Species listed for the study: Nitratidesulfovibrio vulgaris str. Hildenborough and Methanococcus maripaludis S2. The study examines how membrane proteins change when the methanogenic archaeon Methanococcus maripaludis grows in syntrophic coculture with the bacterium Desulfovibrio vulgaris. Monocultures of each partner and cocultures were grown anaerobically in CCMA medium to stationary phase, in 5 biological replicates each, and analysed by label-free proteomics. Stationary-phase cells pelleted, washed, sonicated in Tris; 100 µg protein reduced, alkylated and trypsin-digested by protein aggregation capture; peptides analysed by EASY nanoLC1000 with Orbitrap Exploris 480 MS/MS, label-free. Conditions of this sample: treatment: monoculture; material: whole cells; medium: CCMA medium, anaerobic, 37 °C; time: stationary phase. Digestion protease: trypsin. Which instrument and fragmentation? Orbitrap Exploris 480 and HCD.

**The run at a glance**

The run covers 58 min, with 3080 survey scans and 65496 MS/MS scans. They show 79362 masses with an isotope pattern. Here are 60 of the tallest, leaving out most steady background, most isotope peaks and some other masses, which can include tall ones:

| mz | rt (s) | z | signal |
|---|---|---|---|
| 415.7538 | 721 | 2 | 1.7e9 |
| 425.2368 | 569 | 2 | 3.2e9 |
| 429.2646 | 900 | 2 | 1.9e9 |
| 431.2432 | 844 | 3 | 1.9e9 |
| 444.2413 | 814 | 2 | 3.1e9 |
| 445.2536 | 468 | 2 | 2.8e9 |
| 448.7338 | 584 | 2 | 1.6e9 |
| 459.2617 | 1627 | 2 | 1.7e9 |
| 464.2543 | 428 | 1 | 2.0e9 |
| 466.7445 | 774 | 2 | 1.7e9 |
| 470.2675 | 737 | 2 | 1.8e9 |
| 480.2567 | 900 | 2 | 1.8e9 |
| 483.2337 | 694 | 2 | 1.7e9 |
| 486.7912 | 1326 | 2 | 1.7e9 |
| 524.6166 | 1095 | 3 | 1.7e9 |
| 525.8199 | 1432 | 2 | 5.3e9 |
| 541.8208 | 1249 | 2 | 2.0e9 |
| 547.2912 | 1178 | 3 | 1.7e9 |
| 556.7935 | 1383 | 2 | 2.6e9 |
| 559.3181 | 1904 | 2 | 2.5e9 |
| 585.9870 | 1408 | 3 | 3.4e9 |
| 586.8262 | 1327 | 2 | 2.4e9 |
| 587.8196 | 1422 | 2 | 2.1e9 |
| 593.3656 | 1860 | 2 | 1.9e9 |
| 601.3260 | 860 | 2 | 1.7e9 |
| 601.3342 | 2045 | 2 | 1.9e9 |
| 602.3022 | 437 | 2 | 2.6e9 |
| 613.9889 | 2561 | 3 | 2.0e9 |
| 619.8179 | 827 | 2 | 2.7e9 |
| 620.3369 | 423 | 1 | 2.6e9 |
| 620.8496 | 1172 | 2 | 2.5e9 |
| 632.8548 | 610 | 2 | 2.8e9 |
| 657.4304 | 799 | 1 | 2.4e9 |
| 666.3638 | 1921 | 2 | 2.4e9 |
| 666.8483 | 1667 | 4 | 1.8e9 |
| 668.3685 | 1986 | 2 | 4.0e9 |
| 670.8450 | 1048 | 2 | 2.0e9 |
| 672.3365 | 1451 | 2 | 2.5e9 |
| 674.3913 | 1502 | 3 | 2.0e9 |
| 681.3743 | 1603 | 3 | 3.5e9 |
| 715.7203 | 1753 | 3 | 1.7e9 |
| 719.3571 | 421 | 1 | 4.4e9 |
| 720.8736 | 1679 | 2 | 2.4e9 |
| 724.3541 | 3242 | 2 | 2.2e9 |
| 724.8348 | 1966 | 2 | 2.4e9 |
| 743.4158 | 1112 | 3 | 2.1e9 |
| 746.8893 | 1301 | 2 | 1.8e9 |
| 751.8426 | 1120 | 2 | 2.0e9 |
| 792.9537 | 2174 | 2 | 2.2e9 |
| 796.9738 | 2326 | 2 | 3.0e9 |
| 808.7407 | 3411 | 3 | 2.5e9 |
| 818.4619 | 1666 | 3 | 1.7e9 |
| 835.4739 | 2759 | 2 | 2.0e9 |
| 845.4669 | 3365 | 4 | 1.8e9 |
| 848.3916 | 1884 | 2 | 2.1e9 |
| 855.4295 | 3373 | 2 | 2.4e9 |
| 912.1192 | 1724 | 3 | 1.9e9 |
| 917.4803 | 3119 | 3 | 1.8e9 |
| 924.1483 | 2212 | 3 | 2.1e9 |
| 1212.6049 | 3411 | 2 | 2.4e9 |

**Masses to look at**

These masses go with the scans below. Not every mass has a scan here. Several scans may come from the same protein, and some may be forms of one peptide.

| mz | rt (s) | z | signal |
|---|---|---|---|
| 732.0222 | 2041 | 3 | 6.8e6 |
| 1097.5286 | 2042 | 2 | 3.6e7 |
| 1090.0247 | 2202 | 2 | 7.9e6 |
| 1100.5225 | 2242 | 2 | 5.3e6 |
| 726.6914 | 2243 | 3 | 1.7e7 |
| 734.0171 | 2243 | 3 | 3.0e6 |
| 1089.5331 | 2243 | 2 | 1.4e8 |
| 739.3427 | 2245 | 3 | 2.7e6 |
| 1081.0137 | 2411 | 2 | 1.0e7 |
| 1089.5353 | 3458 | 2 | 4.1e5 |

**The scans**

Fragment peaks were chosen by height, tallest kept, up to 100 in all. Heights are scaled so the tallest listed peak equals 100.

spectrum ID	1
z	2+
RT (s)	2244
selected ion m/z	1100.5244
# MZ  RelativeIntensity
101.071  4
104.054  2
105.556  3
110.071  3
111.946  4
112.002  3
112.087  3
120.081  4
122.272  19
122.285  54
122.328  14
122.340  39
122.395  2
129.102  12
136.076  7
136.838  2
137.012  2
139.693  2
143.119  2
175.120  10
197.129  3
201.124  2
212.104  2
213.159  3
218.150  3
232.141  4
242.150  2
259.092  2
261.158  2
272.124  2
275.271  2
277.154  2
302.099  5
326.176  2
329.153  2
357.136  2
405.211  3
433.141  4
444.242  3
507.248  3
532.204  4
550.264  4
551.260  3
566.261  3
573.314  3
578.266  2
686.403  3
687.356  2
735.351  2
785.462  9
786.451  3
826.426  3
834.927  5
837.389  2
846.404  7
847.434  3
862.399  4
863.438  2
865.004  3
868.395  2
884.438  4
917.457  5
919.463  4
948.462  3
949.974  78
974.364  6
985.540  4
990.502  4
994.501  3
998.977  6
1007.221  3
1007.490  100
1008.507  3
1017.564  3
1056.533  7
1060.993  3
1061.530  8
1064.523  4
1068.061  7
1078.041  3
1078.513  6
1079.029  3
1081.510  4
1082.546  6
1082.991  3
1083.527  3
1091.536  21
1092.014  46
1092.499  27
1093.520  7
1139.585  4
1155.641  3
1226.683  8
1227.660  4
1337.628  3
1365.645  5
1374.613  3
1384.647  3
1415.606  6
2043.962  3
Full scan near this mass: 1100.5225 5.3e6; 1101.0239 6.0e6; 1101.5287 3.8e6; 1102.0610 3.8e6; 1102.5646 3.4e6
Possible identities:
- ADDMVYQEAVAAEVIQVNGR plus a sodium ion in place of a proton (+21.982 Da), site not determined [good]
From: Small ribosomal subunit protein eS28 (rps28e, Q6LZI8)
Matched peaks: y18 2+ (1007.49), y17 2+ (949.97), precursor-NH3 2+ (1092.01), y1 (175.12), y7 (785.46), y12 (1226.68), imm. Y (136.08), b8 (974.36), y18-NH3 2+ (998.98), b3 (302.10), y15 2+ (834.93), imm. Q (101.07), b4 (433.14), y2 (232.14), b5 (532.20), y9 (985.54), y16 2+ (884.44), y6 (686.40), y11 (1155.64), y5 (573.31), int VI (213.16), imm. R-NH3 (112.09), imm. M (104.05), int AAE (272.12), y3-NH3 (329.15), int IQ (242.15)

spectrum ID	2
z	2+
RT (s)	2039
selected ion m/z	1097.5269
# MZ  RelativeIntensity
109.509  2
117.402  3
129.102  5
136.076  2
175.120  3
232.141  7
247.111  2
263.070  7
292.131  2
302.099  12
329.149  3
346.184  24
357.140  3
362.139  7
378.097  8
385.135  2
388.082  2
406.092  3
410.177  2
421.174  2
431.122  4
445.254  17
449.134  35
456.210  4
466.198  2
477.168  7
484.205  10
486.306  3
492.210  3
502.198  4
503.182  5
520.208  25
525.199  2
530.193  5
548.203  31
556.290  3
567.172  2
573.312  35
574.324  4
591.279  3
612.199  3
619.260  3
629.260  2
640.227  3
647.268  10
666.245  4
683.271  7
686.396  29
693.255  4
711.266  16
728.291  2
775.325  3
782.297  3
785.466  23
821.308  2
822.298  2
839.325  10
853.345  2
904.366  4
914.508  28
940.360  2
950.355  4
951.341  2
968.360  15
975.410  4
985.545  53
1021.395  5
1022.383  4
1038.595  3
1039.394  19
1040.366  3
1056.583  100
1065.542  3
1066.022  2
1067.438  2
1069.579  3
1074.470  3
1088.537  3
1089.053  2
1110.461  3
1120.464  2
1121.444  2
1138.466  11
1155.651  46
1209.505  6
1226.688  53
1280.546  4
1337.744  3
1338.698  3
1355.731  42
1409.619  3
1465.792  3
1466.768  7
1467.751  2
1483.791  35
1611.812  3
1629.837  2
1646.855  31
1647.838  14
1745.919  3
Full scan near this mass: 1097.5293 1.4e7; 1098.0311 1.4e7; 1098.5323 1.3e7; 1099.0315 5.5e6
Against scan 1, this peptide measures about 5.99 Da lighter. Recurring here: scan 1's y1, y2, y5, y6, y7, y9, y11 and y12. Moved by the same mass: that scan's b8 to 968.36.
Possible identities:
- ADDM[Oxidation]VYQEAVAAEVIQVNGR [firm]
From: Small ribosomal subunit protein eS28 (rps28e, Q6LZI8)
Matched peaks: y10 (1056.58), y12 (1226.69), y9 (985.55), y11 (1155.65), y13 (1355.73), y14 (1483.79), y5 (573.31), b4 (449.13), y15 (1646.86), b5 (548.20), y6 (686.40), y8 (914.51), a5 (520.21), y3 (346.18), y7 (785.47), y4 (445.25), b6 (711.27), b8 (968.36), b3 (302.10), b10 (1138.47), b5-CH4SO (484.21), b7 (839.33), b6-CH4SO (647.27), int DDM[Oxidation] (378.10), int DM[Oxidation] (263.07), y14-NH3 (1466.77), int DM[Oxidation]V (362.14), int DDM[Oxidation]V (477.17), y2 (232.14), a6 (683.27), b11 (1209.51), b9-H2O (1021.40), b5-H2O (530.19), b8-CH4SO (904.37), b4-H2O (431.12), b8-H2O (950.36), b9-CH4SO (975.41), b9-NH3 (1022.38), b6-H2O (693.26), b12 (1280.55), y13-NH3 (1338.70), y16 (1745.92), b7-CH4SO (775.33), y5-NH3 (556.29), int YQEA (492.21), int QEA (329.15), y1 (175.12), b10-CH4SO (1074.47), y14-H2O (1465.79), int YQ (292.13), int YQE (421.17), int DM[Oxidation]VY (525.20), b8-NH3 (951.34), b7-H2O (821.31), y15-NH3 (1629.84), imm. Y (136.08), int M[Oxidation]V (247.11), b10-H2O (1120.46), b7-NH3 (822.30), b4-CH4SO (385.14), int M[Oxidation]VY (410.18), b10-NH3 (1121.44)

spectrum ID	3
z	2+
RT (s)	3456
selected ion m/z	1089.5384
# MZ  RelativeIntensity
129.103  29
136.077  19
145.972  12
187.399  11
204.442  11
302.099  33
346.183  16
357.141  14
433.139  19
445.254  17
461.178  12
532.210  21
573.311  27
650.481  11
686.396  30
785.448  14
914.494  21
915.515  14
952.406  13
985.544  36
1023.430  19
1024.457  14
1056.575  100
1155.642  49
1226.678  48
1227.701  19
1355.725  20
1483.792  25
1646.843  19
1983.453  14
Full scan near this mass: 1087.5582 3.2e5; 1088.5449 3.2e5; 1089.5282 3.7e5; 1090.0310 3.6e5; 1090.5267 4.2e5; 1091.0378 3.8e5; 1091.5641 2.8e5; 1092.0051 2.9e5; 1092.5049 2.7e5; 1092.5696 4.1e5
Relative to scan 2, the neutral mass is about 15.98 Da lighter. Recurring here: that scan's y8, y9, y10, y11, y12, y13, y14 and y15.
Possible identities:
- ADDMVYQEAVAAEVIQVNGR [firm]
From: Small ribosomal subunit protein eS28 (rps28e, Q6LZI8)
Matched peaks: y10 (1056.58), y11 (1155.64), y12 (1226.68), y9 (985.54), b3 (302.10), y6 (686.40), y5 (573.31), y14 (1483.79), y8 (914.49), b5 (532.21), y13 (1355.73), b4 (433.14), imm. Y (136.08), y15 (1646.84), y4 (445.25), y3 (346.18), y7 (785.45)

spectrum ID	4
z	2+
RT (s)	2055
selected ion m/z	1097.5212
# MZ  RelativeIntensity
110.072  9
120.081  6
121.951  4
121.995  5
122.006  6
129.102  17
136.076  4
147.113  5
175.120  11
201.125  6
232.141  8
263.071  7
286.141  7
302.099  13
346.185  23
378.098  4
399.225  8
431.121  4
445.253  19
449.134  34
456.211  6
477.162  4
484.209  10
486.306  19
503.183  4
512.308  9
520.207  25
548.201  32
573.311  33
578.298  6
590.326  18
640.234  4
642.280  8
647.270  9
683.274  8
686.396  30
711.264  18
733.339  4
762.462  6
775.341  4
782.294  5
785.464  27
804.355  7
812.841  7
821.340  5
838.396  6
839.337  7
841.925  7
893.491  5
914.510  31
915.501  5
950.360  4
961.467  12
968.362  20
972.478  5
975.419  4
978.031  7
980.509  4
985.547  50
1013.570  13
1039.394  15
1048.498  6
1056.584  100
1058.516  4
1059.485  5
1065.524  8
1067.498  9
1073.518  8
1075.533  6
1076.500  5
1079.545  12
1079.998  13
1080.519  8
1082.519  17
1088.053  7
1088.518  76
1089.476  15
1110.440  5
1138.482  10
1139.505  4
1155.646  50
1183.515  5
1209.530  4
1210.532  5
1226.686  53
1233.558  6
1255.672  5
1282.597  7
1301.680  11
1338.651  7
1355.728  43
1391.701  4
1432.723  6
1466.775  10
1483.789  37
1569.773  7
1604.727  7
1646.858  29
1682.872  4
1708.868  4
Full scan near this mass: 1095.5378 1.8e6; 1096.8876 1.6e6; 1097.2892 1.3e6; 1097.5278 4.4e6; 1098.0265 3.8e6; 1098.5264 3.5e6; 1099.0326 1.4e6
The same precursor as scan 2 and at about the same time. Recurring here: that scan's y8, y9, y10, y11, y12, y13, y14 and y15.
Possible identities:
- ADDM[Oxidation]VYQEAVAAEVIQVNGR [good]
From: Small ribosomal subunit protein eS28 (rps28e, Q6LZI8)
Matched peaks: y10 (1056.58), precursor-H2O 2+ (1088.52), y12 (1226.69), y9 (985.55), y11 (1155.65), y13 (1355.73), y14 (1483.79), b4 (449.13), y5 (573.31), b5 (548.20), y8 (914.51), y6 (686.40), y15 (1646.86), y7 (785.46), a5 (520.21), y3 (346.19), b8 (968.36), y4 (445.25), b6 (711.26), b9 (1039.39), b3 (302.10), y1 (175.12), b10 (1138.48), y14-NH3 (1466.78), b6-CH4SO (647.27), a6 (683.27), precursor-CH4SO 2+ (1065.52), y2 (232.14), b15-NH3 (1604.73), b7 (839.34), int DM[Oxidation] (263.07), imm. Y (136.08), int DDM[Oxidation]V (477.16), int DDM[Oxidation] (378.10), b8-H2O (950.36), b4-H2O (431.12)

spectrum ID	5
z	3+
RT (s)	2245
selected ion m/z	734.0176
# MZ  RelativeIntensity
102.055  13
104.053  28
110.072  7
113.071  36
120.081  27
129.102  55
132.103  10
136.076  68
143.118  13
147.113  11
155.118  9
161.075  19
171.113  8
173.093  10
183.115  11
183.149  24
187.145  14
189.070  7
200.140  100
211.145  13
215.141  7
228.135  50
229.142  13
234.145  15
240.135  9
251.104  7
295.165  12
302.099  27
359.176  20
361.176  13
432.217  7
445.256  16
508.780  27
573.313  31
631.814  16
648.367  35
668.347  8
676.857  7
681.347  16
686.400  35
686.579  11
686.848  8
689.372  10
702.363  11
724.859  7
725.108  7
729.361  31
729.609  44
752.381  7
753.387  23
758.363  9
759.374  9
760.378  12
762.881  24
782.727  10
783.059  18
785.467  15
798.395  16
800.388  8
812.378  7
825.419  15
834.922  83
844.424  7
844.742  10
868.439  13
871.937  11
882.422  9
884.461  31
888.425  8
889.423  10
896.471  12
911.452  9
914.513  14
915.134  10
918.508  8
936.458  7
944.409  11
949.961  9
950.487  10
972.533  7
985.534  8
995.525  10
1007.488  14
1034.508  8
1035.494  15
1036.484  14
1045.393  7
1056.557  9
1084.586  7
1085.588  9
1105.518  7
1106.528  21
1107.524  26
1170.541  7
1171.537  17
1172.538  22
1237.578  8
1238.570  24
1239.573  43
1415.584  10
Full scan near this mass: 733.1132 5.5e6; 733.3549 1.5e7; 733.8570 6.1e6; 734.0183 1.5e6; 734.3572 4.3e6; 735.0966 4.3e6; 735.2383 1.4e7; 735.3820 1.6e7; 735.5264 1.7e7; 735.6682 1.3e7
Same neutral mass as scan 1, in a different charge state and at about the same time. Shared peaks include that scan's b3, y5, y6, y7, y9, y15 2+, y17 2+ and y18 2+.
Possible identities:
- ADDMVYQEAVAAEVIQVNGR, carrying a sodium ion in place of a proton (+21.982 Da) at an undetermined site [good]
From: Small ribosomal subunit protein eS28 (rps28e, Q6LZI8)
Matched peaks: y15 2+ (834.92), imm. Y (136.08), y6 (686.40), y5 (573.31), y16 2+ (884.46), imm. M (104.05), b3 (302.10), y14 2+ (753.39), y4 (445.26), y7 (785.47), y8 (914.51), y18 2+ (1007.49), imm. E (102.06), y13 2+ (689.37), b13 (1415.58), y17 2+ (949.96), y9 (985.53), b9 (1045.39)

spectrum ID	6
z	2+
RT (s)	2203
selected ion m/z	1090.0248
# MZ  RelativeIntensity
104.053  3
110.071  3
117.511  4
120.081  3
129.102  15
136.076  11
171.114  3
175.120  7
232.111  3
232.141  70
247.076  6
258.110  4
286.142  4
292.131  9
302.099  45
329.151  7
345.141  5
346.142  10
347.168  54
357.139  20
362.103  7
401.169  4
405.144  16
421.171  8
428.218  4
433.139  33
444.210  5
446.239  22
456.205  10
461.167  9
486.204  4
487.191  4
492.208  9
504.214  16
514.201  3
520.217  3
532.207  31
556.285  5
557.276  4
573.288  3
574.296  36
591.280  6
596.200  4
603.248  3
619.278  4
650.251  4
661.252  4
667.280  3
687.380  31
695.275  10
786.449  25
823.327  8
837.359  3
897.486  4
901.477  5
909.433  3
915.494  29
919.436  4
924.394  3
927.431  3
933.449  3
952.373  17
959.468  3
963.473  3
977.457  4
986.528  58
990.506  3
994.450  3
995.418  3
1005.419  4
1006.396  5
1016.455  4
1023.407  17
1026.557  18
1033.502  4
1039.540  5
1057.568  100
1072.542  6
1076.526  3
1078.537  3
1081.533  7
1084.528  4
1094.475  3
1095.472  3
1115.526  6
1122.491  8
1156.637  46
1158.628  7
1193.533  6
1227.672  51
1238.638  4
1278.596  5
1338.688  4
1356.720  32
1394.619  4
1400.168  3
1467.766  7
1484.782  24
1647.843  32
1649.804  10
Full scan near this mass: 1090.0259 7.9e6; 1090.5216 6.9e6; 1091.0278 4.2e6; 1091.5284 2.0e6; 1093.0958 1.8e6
Compared with scan 3, this peptide measures about 0.97 Da heavier. The peaks in common include scan 3's b3, b4 and b5. Shifted by that mass: scan 3's y4 to 446.24, y5 to 574.30, y6 to 687.38, y9 to 986.53, y10 to 1057.57.
Possible identities:
- ADDMVYQEAVAAEVIQVN[Deamidated]GR [firm]
From: Small ribosomal subunit protein eS28 (rps28e, Q6LZI8)
Matched peaks: y10 (1057.57), y2 (232.14), y9 (986.53), y3 (347.17), y12 (1227.67), y11 (1156.64), b3 (302.10), y5 (574.30), b4 (433.14), y13 (1356.72), y15 (1647.84), y6 (687.38), b5 (532.21), y8 (915.49), y7 (786.45), y14 (1484.78), y4 (446.24), b9 (1023.41), b8 (952.37), a5 (504.21), a4 (405.14), imm. Y (136.08), b6 (695.28), int DMV (346.14), int YQEA (492.21), int YQ (292.13), int YQE (421.17), b10 (1122.49), b7 (823.33), y1 (175.12), int DDM (362.10), y14-NH3 (1467.77), int DM (247.08), b9-NH3 (1006.40), y8-H2O (897.49), int QE (258.11), y5-NH3 (557.28), int QEAV (428.22), b5-H2O (514.20), int AV (171.11), a9 (995.42), a6 (667.28), imm. M (104.05)

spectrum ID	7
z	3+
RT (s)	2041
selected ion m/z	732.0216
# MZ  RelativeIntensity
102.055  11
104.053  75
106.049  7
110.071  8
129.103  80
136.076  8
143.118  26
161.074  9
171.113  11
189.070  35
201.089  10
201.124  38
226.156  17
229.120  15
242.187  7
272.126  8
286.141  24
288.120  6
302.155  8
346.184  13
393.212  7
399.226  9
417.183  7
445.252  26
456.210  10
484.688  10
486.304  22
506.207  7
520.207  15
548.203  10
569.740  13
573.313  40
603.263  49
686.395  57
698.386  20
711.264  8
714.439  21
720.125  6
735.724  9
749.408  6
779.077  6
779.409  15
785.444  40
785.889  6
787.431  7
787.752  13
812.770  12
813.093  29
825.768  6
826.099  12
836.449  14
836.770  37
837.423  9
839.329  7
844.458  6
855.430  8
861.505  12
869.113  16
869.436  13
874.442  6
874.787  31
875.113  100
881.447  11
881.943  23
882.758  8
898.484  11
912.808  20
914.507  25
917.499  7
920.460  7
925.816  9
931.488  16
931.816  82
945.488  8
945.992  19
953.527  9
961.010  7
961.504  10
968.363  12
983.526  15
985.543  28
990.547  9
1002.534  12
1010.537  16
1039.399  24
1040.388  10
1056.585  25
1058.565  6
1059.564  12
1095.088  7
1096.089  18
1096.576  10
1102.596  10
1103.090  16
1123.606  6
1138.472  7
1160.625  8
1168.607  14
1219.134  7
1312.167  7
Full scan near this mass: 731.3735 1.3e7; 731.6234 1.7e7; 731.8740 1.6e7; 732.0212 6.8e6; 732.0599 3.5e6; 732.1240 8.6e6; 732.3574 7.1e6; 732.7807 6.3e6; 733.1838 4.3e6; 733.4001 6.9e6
The same neutral mass as scan 2, in a different charge state and at about the same time. Shared peaks include scan 2's b10, y3, y4, y5, y6, y8, y9 and y10.
Possible identities:
- ADDM[Oxidation]VYQEAVAAEVIQVNGR [firm]
From: Small ribosomal subunit protein eS28 (rps28e, Q6LZI8)
Matched peaks: imm. M (104.05), y6 (686.40), y5 (573.31), y9 (985.54), y4 (445.25), y8 (914.51), y10 (1056.59), b9 (1039.40), a5 (520.21), y3 (346.18), b8 (968.36), imm. E (102.06), b5 (548.20), imm. Y (136.08), b6 (711.26), int AAE (272.13), b10 (1138.47), b7 (839.33)
Probable co-eluting peptide: DIGLIIHMSAGTSISPDPNKK (3+, m/z 732.06): b2 (229.12), b3 (286.14), b4 (399.23), y4 (486.30), y6 (698.39)

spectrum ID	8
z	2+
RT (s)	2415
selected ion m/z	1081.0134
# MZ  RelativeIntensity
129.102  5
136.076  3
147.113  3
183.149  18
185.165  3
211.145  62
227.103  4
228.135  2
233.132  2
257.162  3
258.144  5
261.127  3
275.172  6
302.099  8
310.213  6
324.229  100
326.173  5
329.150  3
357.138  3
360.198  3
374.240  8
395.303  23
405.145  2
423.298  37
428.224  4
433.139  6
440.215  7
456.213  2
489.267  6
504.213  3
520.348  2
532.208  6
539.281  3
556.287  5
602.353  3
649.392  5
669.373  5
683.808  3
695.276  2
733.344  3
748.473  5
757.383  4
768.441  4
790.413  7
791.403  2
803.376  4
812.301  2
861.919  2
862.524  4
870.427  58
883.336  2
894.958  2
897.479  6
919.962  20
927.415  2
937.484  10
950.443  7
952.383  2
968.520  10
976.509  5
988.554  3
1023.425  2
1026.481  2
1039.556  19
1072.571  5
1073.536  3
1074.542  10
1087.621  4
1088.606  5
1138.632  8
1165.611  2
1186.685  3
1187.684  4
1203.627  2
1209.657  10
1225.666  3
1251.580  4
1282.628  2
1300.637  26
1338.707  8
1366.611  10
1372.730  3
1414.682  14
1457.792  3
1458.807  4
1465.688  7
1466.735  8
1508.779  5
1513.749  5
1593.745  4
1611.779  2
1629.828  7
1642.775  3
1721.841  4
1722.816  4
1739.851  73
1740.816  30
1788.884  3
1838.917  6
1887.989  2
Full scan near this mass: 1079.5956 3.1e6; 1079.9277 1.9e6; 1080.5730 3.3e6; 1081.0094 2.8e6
Possible identities:
- ADDMVYQEAVAAEVIQVN[Ammonia-loss]GR [speculative]
From: Small ribosomal subunit protein eS28 (rps28e, Q6LZI8), if the peptide is right
Matched peaks: y10 (1039.56), y9 (968.52), y12 (1209.66), y13 (1338.71), y11 (1138.63), y14 (1466.74), b3 (302.10), y15 (1629.83), b4 (433.14), y8 (897.48), b5 (532.21), y6 (669.37), y5 (556.29), y4 (428.22), y7 (768.44), imm. Y (136.08), a5 (504.21), a4 (405.15), b8 (952.38), b9 (1023.43), b6 (695.28)

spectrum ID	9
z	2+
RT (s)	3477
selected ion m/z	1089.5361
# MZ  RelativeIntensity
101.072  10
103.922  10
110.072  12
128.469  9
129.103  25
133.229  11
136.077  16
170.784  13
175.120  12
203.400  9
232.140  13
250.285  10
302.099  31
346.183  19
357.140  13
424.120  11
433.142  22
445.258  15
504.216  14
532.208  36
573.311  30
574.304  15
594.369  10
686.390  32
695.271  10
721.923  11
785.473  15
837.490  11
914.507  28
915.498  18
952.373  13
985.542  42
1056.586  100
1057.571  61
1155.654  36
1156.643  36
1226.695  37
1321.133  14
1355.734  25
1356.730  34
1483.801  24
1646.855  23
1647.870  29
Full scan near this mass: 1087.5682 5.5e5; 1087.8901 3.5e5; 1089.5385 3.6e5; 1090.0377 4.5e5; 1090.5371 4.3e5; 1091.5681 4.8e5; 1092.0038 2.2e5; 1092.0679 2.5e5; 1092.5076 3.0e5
Same precursor as scan 3 and at about the same time. Shared peaks include that scan's y8, y9, y10, y11, y12, y13, y14 and y15.
Possible identities:
- ADDMVYQEAVAAEVIQVNGR [firm]
From: Small ribosomal subunit protein eS28 (rps28e, Q6LZI8)
Matched peaks: y10 (1056.59), y9 (985.54), y12 (1226.70), b5 (532.21), y11 (1155.65), y13 isotope (1356.73), y6 (686.39), b3 (302.10), y5 (573.31), y15 isotope (1647.87), y8 (914.51), y13 (1355.73), y14 (1483.80), y15 (1646.86), b4 (433.14), y3 (346.18), imm. Y (136.08), y7 (785.47), y4 (445.26), a5 (504.22), b8 (952.37), y2 (232.14), y1 (175.12), b6 (695.27), imm. Q (101.07)

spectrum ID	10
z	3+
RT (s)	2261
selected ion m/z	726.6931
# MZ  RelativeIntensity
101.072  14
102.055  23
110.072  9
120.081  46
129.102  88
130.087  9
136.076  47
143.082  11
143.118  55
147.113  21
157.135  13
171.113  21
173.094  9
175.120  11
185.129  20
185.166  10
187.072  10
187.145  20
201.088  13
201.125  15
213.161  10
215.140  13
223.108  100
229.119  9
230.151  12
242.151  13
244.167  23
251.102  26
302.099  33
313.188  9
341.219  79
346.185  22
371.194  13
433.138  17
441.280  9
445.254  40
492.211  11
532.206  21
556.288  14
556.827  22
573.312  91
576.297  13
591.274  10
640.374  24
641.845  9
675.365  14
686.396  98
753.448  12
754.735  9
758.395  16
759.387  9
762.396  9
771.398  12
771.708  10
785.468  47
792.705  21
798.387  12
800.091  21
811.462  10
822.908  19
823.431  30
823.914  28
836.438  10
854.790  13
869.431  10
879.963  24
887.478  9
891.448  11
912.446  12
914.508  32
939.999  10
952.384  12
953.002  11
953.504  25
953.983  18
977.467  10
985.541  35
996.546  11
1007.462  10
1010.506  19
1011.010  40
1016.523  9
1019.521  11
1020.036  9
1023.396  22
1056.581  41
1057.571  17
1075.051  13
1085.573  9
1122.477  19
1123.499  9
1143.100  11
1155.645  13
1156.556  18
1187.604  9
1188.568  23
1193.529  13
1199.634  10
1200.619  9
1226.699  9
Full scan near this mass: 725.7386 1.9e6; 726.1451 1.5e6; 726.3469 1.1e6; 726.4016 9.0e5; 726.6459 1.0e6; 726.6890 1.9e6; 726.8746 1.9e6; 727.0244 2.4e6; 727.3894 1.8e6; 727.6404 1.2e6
The same neutral mass as scan 9, at another charge, but 20 min earlier. The peaks in common include that scan's y5, y6, y7, y8, y9, y10, y11 and y12.
Possible identities:
- ADDMVYQEAVAAEVIQVNGR [firm]
From: Small ribosomal subunit protein eS28 (rps28e, Q6LZI8)
Matched peaks: y6 (686.40), y5 (573.31), int VIQ (341.22), imm. Y (136.08), y7 (785.47), y10 (1056.58), y4 (445.25), y9 (985.54), b3 (302.10), y8 (914.51), y15 2+ (823.91), imm. E (102.06), y3 (346.19), b9 (1023.40), b5 (532.21), b10 (1122.48), b4 (433.14), imm. Q (101.07), y5-NH3 (556.29), int AVA (242.15), b11 (1193.53), y11 (1155.65), int EAVA (371.19), b8 (952.38), y1 (175.12), int YQEA (492.21), b2 (187.07), int AVAA (313.19), y12 (1226.70)

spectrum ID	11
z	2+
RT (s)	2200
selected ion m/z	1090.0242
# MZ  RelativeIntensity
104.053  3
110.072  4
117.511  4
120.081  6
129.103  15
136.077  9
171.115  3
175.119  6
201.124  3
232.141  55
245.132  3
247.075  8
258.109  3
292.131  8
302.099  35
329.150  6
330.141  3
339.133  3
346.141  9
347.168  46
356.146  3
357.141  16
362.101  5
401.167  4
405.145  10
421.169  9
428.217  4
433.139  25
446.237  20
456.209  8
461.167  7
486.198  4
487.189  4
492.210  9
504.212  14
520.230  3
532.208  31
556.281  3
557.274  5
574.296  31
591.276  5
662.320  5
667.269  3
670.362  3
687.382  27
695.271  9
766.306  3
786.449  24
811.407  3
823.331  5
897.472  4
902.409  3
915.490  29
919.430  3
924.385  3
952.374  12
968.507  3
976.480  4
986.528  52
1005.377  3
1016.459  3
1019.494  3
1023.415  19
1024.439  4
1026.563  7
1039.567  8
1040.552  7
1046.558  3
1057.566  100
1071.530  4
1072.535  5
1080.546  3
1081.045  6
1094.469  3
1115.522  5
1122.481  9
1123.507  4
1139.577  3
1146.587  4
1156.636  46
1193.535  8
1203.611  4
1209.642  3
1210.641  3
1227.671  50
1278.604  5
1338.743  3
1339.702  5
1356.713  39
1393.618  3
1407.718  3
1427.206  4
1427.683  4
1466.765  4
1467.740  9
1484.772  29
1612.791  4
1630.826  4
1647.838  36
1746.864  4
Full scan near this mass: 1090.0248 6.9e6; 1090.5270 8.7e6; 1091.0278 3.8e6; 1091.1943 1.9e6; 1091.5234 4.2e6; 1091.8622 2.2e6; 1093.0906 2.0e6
Same precursor as scan 6 and at about the same time. Shared peaks include scan 6's y8, y9, y10, y11, y12, y13, y14 and y15.
Possible identities:
- ADDMVYQEAVAAEVIQVN[Deamidated]GR [firm]
From: Small ribosomal subunit protein eS28 (rps28e, Q6LZI8)
Matched peaks: y10 (1057.57), y2 (232.14), y9 (986.53), y12 (1227.67), y11 (1156.64), y3 (347.17), y13 (1356.71), y15 (1647.84), b3 (302.10), y5 (574.30), b5 (532.21), y8 (915.49), y14 (1484.77), y6 (687.38), b4 (433.14), y7 (786.45), y4 (446.24), b9 (1023.42), a5 (504.21), b8 (952.37), a4 (405.15), y14-NH3 (1467.74), b10 (1122.48), imm. Y (136.08), int DMV (346.14), int YQEA (492.21), b6 (695.27), int YQE (421.17), int YQ (292.13), int DM (247.08), y1 (175.12), b7 (823.33), y5-NH3 (557.27), int DDM (362.10), y14-H2O (1466.77), int QEAV (428.22), imm. M (104.05), int QE (258.11), int AV (171.12), y12-NH3 (1210.64), y3-NH3 (330.14)

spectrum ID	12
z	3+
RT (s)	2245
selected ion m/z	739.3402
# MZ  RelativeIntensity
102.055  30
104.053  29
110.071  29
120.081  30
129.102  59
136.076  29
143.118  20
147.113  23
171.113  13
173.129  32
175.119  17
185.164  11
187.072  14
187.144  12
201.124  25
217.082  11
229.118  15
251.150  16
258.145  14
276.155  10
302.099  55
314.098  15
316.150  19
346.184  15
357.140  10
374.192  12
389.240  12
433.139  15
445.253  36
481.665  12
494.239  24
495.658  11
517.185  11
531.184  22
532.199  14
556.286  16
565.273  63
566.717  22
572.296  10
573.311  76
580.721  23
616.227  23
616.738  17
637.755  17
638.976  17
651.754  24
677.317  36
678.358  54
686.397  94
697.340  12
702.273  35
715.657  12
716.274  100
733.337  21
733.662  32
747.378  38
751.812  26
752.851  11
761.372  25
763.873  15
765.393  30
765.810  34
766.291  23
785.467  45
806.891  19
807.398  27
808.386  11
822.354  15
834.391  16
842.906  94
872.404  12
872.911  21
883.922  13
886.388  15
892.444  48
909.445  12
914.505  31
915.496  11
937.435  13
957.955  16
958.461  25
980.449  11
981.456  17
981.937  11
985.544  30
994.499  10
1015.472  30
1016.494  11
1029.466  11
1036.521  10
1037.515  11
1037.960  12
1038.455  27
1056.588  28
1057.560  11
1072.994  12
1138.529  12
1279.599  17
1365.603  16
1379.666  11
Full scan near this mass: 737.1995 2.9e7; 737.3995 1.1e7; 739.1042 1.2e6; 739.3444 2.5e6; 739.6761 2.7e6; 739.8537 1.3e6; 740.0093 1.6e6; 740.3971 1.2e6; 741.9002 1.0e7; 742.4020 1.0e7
Compared with scan 3, this peptide measures about 37.94 Da heavier. Recurring here: scan 3's y3, y4, y5, y6, y7, y8, y9 and y10.
Possible identities:
- ADDMVYQEAVAAEVIQVNGR with a calcium ion in place of two protons (+37.947 Da) (unlocalised) [good]
From: Small ribosomal subunit protein eS28 (rps28e, Q6LZI8)
Matched peaks: y6 (686.40), y15 2+ (842.91), y5 (573.31), b3 (302.10), y16 2+ (892.44), y7 (785.47), y4 (445.25), y18 3+ (677.32), precursor-NH3 3+ (733.66), y8 (914.51), y9 (985.54), imm. E (102.06), y18 2+ (1015.47), imm. M (104.05), imm. Y (136.08), y10 (1056.59), y14 2+ (761.37), y17 2+ isotope (958.46), precursor-H2O 3+ (733.34), y17 3+ (638.98), y1 (175.12), y5-NH3 (556.29), y17 2+ (957.96), y15-NH3 2+ (834.39), y3 (346.18), b4 (433.14), b2 (187.07), y16-NH3 2+ (883.92), y13 2+ (697.34), y19 3+ (715.66), y19 2+ (1072.99)

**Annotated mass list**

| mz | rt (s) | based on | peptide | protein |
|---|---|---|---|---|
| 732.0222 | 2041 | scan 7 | ADDM[Oxidation]VYQEAVAAEVIQVNGR | rps28e |
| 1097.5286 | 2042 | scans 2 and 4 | ADDM[Oxidation]VYQEAVAAEVIQVNGR | rps28e |
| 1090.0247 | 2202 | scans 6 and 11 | ADDMVYQEAVAAEVIQVN[Deamidated]GR | rps28e |
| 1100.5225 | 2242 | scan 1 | ADDMVYQEAVAAEVIQVNGR with a sodium ion in place of a proton (+21.982 Da); the site is not settled | rps28e |
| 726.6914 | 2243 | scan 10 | ADDMVYQEAVAAEVIQVNGR | rps28e |
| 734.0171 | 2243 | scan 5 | ADDMVYQEAVAAEVIQVNGR with a sodium ion in place of a proton (+21.982 Da); the site is not settled | rps28e |
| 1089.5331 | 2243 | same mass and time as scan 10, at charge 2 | ADDMVYQEAVAAEVIQVNGR | rps28e |
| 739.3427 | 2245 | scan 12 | ADDMVYQEAVAAEVIQVNGR, carrying a calcium ion in place of two protons (+37.947 Da) at an undetermined site | rps28e |
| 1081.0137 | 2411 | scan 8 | ADDMVYQEAVAAEVIQVN[Ammonia-loss]GR (only a guess) | rps28e, if the peptide is right |
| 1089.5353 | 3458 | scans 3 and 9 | ADDMVYQEAVAAEVIQVNGR | rps28e |